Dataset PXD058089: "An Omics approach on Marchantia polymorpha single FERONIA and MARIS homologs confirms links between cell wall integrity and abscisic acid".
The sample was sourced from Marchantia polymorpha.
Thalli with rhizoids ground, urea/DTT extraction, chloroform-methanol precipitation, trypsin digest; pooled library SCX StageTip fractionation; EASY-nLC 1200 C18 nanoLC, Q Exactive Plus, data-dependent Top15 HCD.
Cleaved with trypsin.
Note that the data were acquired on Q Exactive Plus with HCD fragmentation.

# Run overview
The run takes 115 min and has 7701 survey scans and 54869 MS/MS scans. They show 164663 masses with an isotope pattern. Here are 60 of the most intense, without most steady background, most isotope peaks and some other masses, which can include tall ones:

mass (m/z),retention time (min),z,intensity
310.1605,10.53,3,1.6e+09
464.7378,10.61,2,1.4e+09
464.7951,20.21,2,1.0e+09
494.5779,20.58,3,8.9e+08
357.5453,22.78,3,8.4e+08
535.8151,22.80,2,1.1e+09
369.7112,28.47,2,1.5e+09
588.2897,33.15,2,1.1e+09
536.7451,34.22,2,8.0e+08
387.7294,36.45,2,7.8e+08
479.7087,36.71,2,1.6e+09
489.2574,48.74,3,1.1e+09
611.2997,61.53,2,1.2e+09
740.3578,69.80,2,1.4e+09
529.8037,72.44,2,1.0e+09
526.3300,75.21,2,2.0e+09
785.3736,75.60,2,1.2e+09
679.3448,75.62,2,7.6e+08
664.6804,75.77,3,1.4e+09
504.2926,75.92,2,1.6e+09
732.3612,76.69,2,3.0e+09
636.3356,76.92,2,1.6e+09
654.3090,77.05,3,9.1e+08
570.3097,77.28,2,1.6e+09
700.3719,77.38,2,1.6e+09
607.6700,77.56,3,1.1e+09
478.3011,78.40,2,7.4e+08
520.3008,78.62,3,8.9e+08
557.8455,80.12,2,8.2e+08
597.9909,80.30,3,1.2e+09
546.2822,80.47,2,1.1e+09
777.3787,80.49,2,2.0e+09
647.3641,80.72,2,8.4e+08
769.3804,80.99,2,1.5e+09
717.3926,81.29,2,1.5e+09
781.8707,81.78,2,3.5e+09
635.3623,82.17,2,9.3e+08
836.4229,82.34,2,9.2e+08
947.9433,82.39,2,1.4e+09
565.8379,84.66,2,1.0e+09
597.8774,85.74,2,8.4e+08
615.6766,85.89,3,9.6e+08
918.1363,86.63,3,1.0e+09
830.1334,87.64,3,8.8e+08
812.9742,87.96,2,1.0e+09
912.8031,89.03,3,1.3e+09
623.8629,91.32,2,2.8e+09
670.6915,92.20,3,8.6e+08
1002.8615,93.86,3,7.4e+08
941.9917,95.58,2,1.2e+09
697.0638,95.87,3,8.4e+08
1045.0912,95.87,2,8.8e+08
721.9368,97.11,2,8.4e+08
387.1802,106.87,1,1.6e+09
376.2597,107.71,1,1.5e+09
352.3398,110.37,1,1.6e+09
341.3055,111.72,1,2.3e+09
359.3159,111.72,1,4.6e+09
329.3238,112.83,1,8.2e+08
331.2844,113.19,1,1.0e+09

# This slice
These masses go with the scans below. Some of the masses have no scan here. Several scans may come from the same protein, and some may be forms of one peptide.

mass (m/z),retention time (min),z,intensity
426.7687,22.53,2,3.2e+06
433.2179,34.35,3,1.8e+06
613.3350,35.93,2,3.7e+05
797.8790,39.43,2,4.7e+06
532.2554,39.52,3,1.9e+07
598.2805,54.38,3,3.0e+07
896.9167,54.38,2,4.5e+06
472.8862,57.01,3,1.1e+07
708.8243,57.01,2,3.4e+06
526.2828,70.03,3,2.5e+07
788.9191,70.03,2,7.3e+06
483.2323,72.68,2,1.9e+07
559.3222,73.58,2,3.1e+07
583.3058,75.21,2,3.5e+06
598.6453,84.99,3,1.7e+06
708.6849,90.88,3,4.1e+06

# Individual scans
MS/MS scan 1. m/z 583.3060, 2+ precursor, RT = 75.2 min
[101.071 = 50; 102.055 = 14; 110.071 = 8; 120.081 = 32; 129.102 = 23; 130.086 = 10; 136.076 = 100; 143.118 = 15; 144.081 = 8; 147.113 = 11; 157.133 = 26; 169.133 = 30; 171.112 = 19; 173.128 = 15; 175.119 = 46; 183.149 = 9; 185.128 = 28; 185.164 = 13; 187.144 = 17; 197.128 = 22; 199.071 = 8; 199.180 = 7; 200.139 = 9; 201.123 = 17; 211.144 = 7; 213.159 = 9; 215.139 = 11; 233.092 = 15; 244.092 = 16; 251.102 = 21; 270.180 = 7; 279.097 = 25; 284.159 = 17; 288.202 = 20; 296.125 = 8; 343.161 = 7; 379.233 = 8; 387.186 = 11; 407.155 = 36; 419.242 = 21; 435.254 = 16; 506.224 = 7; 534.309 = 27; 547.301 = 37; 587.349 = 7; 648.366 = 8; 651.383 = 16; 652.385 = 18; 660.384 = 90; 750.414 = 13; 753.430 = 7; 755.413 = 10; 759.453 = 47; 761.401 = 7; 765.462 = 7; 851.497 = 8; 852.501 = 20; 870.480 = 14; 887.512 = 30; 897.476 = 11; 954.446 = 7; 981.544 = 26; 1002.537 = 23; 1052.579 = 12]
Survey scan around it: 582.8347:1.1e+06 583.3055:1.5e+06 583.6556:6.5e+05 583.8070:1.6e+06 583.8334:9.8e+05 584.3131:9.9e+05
ID: YDQVLQMIR
Estimated confidence: 99%
Competing matches: none
Source protein: Coatomer subunit alpha (AXG93_3671s1210, A0A176WJ72)
Peak identities: 101.071 Q immonium | 136.076 Y immonium | 175.119 y1 | 185.164 internal VL-CO | 213.159 internal VL | 244.092 internal DQ | 251.102 a2 | 279.097 b2 | 288.202 y2 | 343.161 internal DQV | 407.155 b3 | 419.242 y3 | 506.224 b4 | 547.301 y4 | 660.384 y5 | 759.453 y6 | 870.480 y7-NH3 | 887.512 y7 | 1002.537 y8

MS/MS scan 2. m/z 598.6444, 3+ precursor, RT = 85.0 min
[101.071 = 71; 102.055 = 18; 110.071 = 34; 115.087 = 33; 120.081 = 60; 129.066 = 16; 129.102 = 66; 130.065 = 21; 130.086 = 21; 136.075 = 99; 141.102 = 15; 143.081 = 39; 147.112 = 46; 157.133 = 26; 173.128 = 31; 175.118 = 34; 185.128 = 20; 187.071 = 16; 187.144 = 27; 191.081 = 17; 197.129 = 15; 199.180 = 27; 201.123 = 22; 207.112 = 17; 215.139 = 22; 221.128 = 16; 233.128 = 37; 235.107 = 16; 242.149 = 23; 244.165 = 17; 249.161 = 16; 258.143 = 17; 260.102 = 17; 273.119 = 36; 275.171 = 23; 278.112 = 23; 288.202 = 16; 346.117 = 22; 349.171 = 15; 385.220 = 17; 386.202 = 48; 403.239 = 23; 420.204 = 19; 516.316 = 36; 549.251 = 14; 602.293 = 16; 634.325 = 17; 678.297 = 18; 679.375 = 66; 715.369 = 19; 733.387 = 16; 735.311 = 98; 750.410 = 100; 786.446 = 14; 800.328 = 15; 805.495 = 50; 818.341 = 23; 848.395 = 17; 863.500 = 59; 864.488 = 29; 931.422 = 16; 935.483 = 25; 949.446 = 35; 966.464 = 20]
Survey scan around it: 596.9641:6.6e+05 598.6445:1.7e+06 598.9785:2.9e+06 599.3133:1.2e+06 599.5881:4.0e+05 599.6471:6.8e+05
ID: GSQLC[+57.0215]GQSIIAYLQQK
Estimated confidence: 99%
Competing matches: none
Source protein: Coatomer subunit alpha (AXG93_3671s1210, A0A176WJ72)
Peak identities: 101.071 Q immonium | 129.102 y1-H2O | 130.086 y1-NH3 | 136.075 Y immonium | 147.112 y1 | 258.143 y2-NH3 | 273.119 b3 | 275.171 y2 | 346.117 internal C[+57.0215]GQ | 385.220 y3-H2O | 386.202 b4 | 516.316 y4 | 679.375 y5 | 733.387 y6-NH3 | 750.410 y6 | 800.328 b8-H2O | 818.341 b8 | 863.500 y7 | 931.422 b9

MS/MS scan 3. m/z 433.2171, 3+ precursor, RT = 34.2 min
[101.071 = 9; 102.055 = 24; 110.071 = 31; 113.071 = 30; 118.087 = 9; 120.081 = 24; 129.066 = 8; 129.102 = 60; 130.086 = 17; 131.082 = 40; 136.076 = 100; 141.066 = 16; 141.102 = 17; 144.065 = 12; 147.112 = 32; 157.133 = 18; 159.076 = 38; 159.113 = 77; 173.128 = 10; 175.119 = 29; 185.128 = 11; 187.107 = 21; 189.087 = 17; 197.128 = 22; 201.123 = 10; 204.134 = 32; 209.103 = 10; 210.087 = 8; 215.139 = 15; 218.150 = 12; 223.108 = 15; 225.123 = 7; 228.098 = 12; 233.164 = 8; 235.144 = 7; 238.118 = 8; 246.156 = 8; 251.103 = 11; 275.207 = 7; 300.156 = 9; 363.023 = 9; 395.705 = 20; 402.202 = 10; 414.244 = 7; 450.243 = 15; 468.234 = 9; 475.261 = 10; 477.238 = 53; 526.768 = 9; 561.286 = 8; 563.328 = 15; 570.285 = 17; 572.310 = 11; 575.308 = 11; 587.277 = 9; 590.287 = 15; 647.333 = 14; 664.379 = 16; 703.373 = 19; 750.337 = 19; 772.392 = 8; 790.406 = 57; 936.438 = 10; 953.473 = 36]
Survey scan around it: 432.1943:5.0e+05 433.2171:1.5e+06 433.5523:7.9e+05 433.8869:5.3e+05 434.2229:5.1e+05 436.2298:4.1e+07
ID: GTSVYSLDRDGK
Estimated confidence: 99%
Competing matches: none
Source protein: Coatomer subunit alpha (AXG93_3671s1210, A0A176WJ72)
Peak identities: 129.102 y1-H2O | 130.086 y1-NH3 | 131.082 a2 | 136.076 Y immonium | 141.066 b2-H2O | 147.112 y1 | 159.076 b2 | 173.128 internal SL-CO | 187.107 y2-NH3 | 189.087 internal TS | 201.123 internal SL | 204.134 y2 | 223.108 internal YS-CO | 228.098 b3-H2O | 251.103 internal YS | 395.705 y7++ | 468.234 y8-H2O++ | 475.261 y4 | 477.238 y8++ | 526.768 y9++ | 561.286 y10-H2O++ | 570.285 y10++ | 590.287 y5 | 703.373 y6 | 772.392 y7-H2O | 790.406 y7 | 936.438 y8-NH3 | 953.473 y8

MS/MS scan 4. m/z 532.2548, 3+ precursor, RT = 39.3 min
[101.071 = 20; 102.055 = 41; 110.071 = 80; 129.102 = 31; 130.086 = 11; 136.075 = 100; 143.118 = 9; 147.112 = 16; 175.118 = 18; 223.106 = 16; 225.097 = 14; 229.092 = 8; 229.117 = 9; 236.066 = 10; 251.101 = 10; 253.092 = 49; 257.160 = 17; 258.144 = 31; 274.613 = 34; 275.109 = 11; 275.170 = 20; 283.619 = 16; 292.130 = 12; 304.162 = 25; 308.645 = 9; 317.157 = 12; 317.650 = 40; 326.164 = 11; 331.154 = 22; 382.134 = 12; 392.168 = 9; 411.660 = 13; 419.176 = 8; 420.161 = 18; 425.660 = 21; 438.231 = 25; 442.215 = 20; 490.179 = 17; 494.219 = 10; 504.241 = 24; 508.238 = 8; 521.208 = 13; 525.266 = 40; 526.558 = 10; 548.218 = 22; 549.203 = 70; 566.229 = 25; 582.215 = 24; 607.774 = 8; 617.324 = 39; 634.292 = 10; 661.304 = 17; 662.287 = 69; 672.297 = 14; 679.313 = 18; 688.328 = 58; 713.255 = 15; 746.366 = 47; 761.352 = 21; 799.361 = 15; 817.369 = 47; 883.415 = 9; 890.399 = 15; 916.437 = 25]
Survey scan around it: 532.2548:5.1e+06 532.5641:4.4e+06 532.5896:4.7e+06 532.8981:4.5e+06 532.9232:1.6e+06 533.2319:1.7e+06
ID: QGNHEIVEYSYQK
Estimated confidence: 99%
Competing matches: none
Source protein: Coatomer subunit alpha (AXG93_3671s1210, A0A176WJ72)
Peak identities: 101.071 a1 | 102.055 E immonium | 110.071 H immonium | 129.102 y1-H2O | 130.086 y1-NH3 | 136.075 Y immonium | 147.112 y1 | 223.106 internal YS-CO | 229.117 internal VE | 251.101 internal YS | 257.160 y2-H2O | 258.144 y2-NH3 | 274.613 b5-H2O++ | 275.170 y2 | 283.619 b5++ | 292.130 internal YQ | 331.154 b6-H2O++ | 419.176 b4-H2O | 420.161 b4-NH3 | 438.231 y3 | 508.238 y4-NH3 | 525.266 y4 | 548.218 b5-H2O | 549.203 b5-NH3 | 566.229 b5 | 661.304 b6-H2O | 662.287 b6-NH3 | 679.313 b6 | 688.328 y5 | 761.352 b7-NH3 | 799.361 y6-H2O | 817.369 y6 | 890.399 b8-NH3 | 916.437 y7
Probably mixed in: DHEAEMHELAEER (3+, m/z 532.56): 175.118 y1 | 253.092 b2 | 304.162 y2 | 382.134 b3 | 504.241 y4 | 582.215 b5 | 617.324 y5 | 713.255 b6 | 746.366 y6

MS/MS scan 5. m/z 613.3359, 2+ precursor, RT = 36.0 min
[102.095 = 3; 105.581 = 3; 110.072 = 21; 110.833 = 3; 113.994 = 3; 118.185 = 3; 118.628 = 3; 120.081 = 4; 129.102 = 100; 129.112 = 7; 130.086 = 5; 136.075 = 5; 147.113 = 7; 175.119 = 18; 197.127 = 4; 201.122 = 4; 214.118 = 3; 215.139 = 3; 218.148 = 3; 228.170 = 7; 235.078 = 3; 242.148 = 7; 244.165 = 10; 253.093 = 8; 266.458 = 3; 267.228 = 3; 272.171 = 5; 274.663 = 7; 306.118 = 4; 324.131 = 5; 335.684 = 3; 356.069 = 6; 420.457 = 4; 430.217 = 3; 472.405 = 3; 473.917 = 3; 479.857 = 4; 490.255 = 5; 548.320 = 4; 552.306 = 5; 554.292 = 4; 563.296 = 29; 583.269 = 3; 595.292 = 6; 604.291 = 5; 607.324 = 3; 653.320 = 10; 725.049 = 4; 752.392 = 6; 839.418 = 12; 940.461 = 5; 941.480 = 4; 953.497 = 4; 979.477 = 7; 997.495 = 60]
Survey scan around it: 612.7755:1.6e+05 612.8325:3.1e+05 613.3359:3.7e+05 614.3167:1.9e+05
ID: VKGTSVYSLDR isolated at M+1
Estimated confidence: 99%
Competing matches: none
Source protein: Coatomer subunit alpha (AXG93_3671s1210, A0A176WJ72)
Peak identities: 129.112 R immonium | 136.075 Y immonium | 175.119 y1 | 228.170 b2 | 490.255 y4 | 554.292 y10-H2O++ | 563.296 y10++ | 653.320 y5 | 752.392 y6 | 839.418 y7 | 940.461 y8 | 979.477 y9-H2O | 997.495 y9

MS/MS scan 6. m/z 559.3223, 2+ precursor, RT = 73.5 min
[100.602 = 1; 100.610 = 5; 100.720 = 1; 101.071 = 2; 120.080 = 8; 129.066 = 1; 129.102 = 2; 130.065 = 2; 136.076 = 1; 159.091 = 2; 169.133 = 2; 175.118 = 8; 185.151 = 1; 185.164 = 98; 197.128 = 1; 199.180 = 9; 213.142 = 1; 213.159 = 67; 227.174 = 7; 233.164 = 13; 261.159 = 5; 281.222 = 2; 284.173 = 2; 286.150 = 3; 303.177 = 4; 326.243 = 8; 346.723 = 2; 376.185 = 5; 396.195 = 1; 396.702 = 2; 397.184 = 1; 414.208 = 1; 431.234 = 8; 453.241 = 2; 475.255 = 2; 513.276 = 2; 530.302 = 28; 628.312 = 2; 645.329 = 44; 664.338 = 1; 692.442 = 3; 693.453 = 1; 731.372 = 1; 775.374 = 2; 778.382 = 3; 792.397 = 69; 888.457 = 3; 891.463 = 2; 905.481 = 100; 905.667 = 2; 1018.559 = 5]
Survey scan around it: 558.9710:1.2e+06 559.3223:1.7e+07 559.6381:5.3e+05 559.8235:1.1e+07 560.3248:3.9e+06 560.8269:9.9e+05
ID: VILFDVQQR
Estimated confidence: 99%
Competing matches: none
Source protein: Coatomer subunit alpha (AXG93_3671s1210, A0A176WJ72)
Peak identities: 101.071 Q immonium | 120.080 F immonium | 175.118 y1 | 185.164 a2 | 199.180 internal IL-CO | 213.159 b2 | 227.174 internal IL | 233.164 internal LF-CO | 261.159 internal LF | 286.150 y2-NH3 | 303.177 y2 | 326.243 b3 | 376.185 internal LFD | 396.702 y6++ | 414.208 y3-NH3 | 431.234 y3 | 453.241 y7++ | 475.255 internal LFDV | 513.276 y4-NH3 | 530.302 y4 | 645.329 y5 | 775.374 y6-NH3 | 792.397 y6 | 888.457 y7-NH3 | 905.481 y7 | 1018.559 y8

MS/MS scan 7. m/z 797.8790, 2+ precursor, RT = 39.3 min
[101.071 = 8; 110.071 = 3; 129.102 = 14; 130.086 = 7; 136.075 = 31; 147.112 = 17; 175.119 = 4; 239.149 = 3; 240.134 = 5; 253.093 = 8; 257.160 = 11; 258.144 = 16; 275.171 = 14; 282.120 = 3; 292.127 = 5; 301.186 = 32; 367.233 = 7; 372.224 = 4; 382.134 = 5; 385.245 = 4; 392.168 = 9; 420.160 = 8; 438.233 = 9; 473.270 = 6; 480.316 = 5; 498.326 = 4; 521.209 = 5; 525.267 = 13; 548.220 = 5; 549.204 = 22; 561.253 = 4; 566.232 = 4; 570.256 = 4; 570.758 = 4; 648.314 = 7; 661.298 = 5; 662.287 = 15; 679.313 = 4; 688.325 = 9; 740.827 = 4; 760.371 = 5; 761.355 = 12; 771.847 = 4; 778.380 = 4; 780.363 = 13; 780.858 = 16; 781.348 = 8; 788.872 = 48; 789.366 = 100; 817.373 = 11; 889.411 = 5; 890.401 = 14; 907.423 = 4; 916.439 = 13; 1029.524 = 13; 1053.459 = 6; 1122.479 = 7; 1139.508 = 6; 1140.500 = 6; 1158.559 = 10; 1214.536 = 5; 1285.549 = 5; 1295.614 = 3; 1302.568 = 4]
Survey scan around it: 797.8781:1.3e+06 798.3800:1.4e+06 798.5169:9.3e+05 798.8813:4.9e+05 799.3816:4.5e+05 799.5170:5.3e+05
The same neutral mass as scan 4, at another charge and at about the same time. Shared peaks include scan 4's b6, y1, y2, y3, y4, y5, y6 and y7.
ID: QGNHEIVEYSYQK
Estimated confidence: 99%
Competing matches: none
Source protein: Coatomer subunit alpha (AXG93_3671s1210, A0A176WJ72)
Peak identities: 101.071 a1 | 110.071 H immonium | 129.102 y1-H2O | 130.086 y1-NH3 | 136.075 Y immonium | 147.112 y1 | 257.160 y2-H2O | 258.144 y2-NH3 | 275.171 y2 | 282.120 b3-H2O | 292.127 internal YQ | 420.160 b4-NH3 | 438.233 y3 | 525.267 y4 | 548.220 b5-H2O | 549.204 b5-NH3 | 566.232 b5 | 570.256 b10-H2O++ | 570.758 b10-NH3++ | 648.314 y10++ | 661.298 b6-H2O | 662.287 b6-NH3 | 679.313 b6 | 688.325 y5 | 760.371 b7-H2O | 761.355 b7-NH3 | 778.380 b7 | 788.872 prec-H2O++ | 789.366 prec-NH3++ | 817.373 y6 | 889.411 b8-H2O | 890.401 b8-NH3 | 907.423 b8 | 916.439 y7 | 1029.524 y8 | 1053.459 b9-NH3 | 1139.508 b10-H2O | 1140.500 b10-NH3 | 1158.559 y9 | 1295.614 y10 | 1302.568 b11-H2O

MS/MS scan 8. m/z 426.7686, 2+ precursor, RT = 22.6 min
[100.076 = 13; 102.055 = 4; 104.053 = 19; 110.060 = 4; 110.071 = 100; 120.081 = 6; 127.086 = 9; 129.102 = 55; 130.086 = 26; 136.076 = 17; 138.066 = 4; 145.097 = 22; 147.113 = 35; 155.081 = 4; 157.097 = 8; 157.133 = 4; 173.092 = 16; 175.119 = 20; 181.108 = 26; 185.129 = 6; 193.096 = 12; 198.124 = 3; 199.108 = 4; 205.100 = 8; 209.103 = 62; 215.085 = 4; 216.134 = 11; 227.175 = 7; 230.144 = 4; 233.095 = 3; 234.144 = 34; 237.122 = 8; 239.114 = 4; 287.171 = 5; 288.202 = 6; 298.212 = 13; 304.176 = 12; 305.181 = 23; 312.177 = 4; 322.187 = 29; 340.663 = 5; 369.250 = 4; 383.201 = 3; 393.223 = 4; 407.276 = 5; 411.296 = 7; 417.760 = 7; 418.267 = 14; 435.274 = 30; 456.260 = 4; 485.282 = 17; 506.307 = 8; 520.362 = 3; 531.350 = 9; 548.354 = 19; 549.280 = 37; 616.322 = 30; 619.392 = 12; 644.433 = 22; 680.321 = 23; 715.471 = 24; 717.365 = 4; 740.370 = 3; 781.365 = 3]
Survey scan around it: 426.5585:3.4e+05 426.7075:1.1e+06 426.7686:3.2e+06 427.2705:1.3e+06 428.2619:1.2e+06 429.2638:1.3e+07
ID: HAIIIASK
Estimated confidence: 99%
Competing matches: none
Source protein: Coatomer subunit alpha (AXG93_3671s1210, A0A176WJ72)
Peak identities: 110.071 H immonium | 129.102 y1-H2O | 130.086 y1-NH3 | 147.113 y1 | 157.133 internal AI-CO | 181.108 a2 | 185.129 internal AI | 209.103 b2 | 216.134 y2-H2O | 227.175 internal II | 234.144 y2 | 287.171 y3-H2O | 298.212 internal AII | 304.176 b3-H2O | 305.181 y3 | 322.187 b3 | 407.276 a4 | 411.296 internal AIII | 417.760 prec-H2O++ | 418.267 y4 | 435.274 b4 | 520.362 a5 | 531.350 y5 | 548.354 b5 | 619.392 b6 | 644.433 y6 | 715.471 y7

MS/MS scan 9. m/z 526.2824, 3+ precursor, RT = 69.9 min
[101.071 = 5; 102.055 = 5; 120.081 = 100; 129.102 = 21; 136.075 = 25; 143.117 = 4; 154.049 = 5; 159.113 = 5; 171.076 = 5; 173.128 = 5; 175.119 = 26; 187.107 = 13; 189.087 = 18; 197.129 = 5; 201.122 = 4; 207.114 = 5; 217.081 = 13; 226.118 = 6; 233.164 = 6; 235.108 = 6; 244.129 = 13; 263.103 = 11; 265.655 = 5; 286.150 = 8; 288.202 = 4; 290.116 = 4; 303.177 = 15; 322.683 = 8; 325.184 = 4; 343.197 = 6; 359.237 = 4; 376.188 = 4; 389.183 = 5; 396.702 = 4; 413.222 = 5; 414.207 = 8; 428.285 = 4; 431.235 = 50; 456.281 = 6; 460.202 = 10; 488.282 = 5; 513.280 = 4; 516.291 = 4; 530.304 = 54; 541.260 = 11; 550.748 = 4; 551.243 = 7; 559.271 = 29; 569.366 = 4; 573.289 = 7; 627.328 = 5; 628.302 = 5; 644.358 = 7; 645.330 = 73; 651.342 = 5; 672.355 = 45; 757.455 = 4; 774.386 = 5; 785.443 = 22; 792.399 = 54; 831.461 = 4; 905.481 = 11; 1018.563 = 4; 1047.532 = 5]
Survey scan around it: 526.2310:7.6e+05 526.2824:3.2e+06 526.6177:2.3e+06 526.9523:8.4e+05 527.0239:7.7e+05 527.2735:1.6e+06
Against scan 6, the neutral mass is about 459.20 Da heavier. Shared peaks include that scan's y2, y3, y4, y5, y6, y6++, y7 and y8. Shifted by that mass: that scan's b2 to 672.355 (b6 here), b3 to 785.443 (b7 here).
ID: SEDKVILFDVQQR
Estimated confidence: 99%
Competing matches: none
Source protein: Coatomer subunit alpha (AXG93_3671s1210, A0A176WJ72)
Peak identities: 101.071 Q immonium | 102.055 E immonium | 120.081 F immonium | 175.119 y1 | 189.087 a2 | 217.081 b2 | 235.108 internal FD-CO | 244.129 internal DK | 263.103 internal FD | 265.655 y4++ | 286.150 y2-NH3 | 303.177 y2 | 343.197 internal DKV | 376.188 internal LFD | 396.702 y6++ | 413.222 y3-H2O | 414.207 y3-NH3 | 431.235 y3 | 456.281 internal DKVI | 460.202 b4 | 513.280 y4-NH3 | 530.304 y4 | 541.260 b5-H2O | 559.271 b5 | 628.302 y5-NH3 | 644.358 a6 | 645.330 y5 | 672.355 b6 | 774.386 y6-H2O | 785.443 b7 | 792.399 y6 | 905.481 y7 | 1018.563 y8 | 1047.532 b9

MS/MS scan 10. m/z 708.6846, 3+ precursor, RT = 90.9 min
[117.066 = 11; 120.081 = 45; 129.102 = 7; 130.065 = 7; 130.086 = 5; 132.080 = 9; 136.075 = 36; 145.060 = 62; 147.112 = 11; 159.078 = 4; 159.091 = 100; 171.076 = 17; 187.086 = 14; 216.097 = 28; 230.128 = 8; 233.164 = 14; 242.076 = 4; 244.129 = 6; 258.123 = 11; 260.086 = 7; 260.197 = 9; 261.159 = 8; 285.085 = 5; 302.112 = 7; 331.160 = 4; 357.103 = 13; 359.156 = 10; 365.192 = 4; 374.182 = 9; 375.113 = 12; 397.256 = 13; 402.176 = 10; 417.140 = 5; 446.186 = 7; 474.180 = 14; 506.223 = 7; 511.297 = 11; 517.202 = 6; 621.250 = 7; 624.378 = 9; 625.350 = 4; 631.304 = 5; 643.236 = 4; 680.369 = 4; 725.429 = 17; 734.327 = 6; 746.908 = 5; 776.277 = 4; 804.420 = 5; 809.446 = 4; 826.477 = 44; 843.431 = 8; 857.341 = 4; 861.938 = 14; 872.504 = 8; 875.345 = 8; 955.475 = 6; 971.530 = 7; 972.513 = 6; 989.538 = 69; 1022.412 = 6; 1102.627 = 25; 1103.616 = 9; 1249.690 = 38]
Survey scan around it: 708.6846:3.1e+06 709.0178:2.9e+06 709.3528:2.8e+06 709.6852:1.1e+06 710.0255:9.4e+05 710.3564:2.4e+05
ID: SGAWDDSGVFIYTTLNHIK
Estimated confidence: 99%
Competing matches: none
Source protein: Coatomer subunit alpha (AXG93_3671s1210, A0A176WJ72)
Peak identities: 117.066 a2 | 120.081 F immonium | 129.102 y1-H2O | 130.086 y1-NH3 | 136.075 Y immonium | 145.060 b2 | 147.112 y1 | 159.091 W immonium | 216.097 b3 | 230.128 internal AW-CO | 233.164 internal FI-CO | 242.076 internal DSG-H2O | 244.129 internal SGV | 258.123 internal AW | 260.086 internal DSG | 260.197 y2 | 261.159 internal FI | 302.112 internal WD | 359.156 internal DSGV | 365.192 internal LNH | 374.182 a4 | 375.113 internal DDSG | 397.256 y3 | 402.176 b4 | 417.140 internal WDD | 511.297 y4 | 517.202 b5 | 624.378 y5 | 625.350 y10++ | 725.429 y6 | 746.908 y13++ | 776.277 b8 | 804.420 y14++ | 809.446 y7-NH3 | 826.477 y7 | 857.341 b9-H2O | 861.938 y15++ | 875.345 b9 | 971.530 y8-H2O | 972.513 y8-NH3 | 989.538 y8 | 1022.412 b10 | 1102.627 y9 | 1249.690 y10

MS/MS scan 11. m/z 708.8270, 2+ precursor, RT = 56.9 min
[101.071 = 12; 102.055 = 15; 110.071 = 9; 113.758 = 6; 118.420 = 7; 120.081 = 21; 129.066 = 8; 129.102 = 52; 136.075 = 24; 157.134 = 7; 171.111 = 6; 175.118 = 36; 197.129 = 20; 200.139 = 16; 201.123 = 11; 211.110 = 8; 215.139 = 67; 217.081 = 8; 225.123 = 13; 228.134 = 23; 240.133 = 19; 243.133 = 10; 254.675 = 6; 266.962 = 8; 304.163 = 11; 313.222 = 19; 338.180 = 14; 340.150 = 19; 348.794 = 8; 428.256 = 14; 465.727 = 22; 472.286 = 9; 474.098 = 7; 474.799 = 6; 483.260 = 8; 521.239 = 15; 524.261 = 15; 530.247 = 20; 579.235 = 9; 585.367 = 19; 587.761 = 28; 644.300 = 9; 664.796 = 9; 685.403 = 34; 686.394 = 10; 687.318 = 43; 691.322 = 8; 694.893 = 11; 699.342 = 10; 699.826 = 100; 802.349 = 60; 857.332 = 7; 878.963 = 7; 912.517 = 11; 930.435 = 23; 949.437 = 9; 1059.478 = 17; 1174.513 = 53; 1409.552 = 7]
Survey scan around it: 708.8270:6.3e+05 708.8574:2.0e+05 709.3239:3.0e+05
ID: EIDEKDYWYR
Estimated confidence: 99%
Competing matches: none
Source protein: Coatomer subunit alpha (AXG93_3671s1210, A0A176WJ72)
Peak identities: 102.055 a1 | 136.075 Y immonium | 175.118 y1 | 215.139 a2 | 225.123 b2-H2O | 243.133 b2 | 338.180 y2 | 340.150 b3-H2O | 465.727 y6++ | 521.239 y7-H2O++ | 524.261 y3 | 530.247 y7++ | 587.761 y8++ | 644.300 y9++ | 687.318 y4 | 699.826 prec-H2O++ | 802.349 y5 | 930.435 y6 | 1059.478 y7 | 1174.513 y8

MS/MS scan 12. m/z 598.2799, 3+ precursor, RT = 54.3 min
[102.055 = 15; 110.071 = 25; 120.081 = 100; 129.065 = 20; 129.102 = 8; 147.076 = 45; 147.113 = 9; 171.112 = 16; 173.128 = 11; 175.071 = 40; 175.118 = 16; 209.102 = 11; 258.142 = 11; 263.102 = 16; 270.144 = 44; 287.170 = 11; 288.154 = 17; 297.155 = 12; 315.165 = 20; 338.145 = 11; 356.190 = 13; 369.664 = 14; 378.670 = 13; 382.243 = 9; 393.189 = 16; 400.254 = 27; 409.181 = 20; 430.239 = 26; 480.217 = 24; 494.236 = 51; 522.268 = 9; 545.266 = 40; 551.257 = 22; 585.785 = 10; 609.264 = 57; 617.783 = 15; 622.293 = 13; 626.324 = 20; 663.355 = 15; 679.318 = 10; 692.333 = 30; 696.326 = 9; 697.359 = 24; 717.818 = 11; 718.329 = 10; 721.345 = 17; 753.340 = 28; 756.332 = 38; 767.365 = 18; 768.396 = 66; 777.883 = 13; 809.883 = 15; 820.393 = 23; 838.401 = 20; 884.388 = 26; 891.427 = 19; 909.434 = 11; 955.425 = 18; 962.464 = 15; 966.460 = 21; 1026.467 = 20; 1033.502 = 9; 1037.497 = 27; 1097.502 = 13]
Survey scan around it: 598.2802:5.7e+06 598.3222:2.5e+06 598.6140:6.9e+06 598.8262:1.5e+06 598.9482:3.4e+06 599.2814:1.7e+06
ID: SSLAAEHAAAGAFDTAM[+15.9949]R
Estimated confidence: 99%
Competing matches: none
Source protein: Coatomer subunit alpha (AXG93_3671s1210, A0A176WJ72)
Peak identities: 102.055 E immonium | 110.071 H immonium | 120.081 F immonium | 129.065 internal AG | 147.076 a2 | 175.071 b2 | 175.118 y1 | 209.102 internal HA | 263.102 internal FD | 270.144 b3-H2O | 288.154 b3 | 338.145 internal AEH | 369.664 y6-H2O++ | 378.670 y6++ | 393.189 y3 | 409.181 internal AAEH | 430.239 y4-CH4SO | 494.236 y4 | 545.266 y5-CH4SO | 585.785 y12-CH4SO++ | 609.264 y5 | 617.783 y12++ | 692.333 y6-CH4SO | 696.326 b7 | 717.818 y14++ | 721.345 y15-CH4SO++ | 753.340 y15++ | 756.332 y6 | 767.365 b8 | 777.883 y16-CH4SO++ | 809.883 y16++ | 820.393 b9-H2O | 838.401 b9 | 884.388 y8 | 891.427 b10-H2O | 909.434 b10 | 955.425 y9 | 962.464 y10-CH4SO | 966.460 b11 | 1026.467 y10 | 1033.502 y11-CH4SO | 1037.497 b12 | 1097.502 y11

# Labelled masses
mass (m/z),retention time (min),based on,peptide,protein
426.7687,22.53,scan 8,HAIIIASK,Coatomer subunit alpha (A0A176WJ72)
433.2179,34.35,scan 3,GTSVYSLDRDGK,Coatomer subunit alpha (A0A176WJ72)
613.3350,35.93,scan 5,VKGTSVYSLDR isolated at M+1,Coatomer subunit alpha (A0A176WJ72)
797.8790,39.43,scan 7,QGNHEIVEYSYQK,Coatomer subunit alpha (A0A176WJ72)
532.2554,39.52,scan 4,QGNHEIVEYSYQK,Coatomer subunit alpha (A0A176WJ72)
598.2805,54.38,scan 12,SSLAAEHAAAGAFDTAM[+15.9949]R,Coatomer subunit alpha (A0A176WJ72)
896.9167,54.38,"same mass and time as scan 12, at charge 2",SSLAAEHAAAGAFDTAM[+15.9949]R,Coatomer subunit alpha (A0A176WJ72)
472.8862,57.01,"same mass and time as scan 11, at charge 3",EIDEKDYWYR,Coatomer subunit alpha (A0A176WJ72)
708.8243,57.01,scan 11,EIDEKDYWYR,Coatomer subunit alpha (A0A176WJ72)
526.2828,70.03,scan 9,SEDKVILFDVQQR,Coatomer subunit alpha (A0A176WJ72)
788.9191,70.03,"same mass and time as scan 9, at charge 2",SEDKVILFDVQQR,Coatomer subunit alpha (A0A176WJ72)
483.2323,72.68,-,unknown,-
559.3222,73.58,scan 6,VILFDVQQR,Coatomer subunit alpha (A0A176WJ72)
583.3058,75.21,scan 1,YDQVLQMIR,Coatomer subunit alpha (A0A176WJ72)
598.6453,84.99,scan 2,GSQLC[+57.0215]GQSIIAYLQQK,Coatomer subunit alpha (A0A176WJ72)
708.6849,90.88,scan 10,SGAWDDSGVFIYTTLNHIK,Coatomer subunit alpha (A0A176WJ72)

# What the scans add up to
- Scans 1, 2, 3, 4, 5, 6, 7, 8, 9, 10, 11 and 12: 11 peptides of Coatomer subunit alpha (AXG93_3671s1210, A0A176WJ72). These scans cover residues 471-483, 512-519, 535-553, 576-589, 611-635, 670-679, 687-699 and 919-936 of its 1264 residues.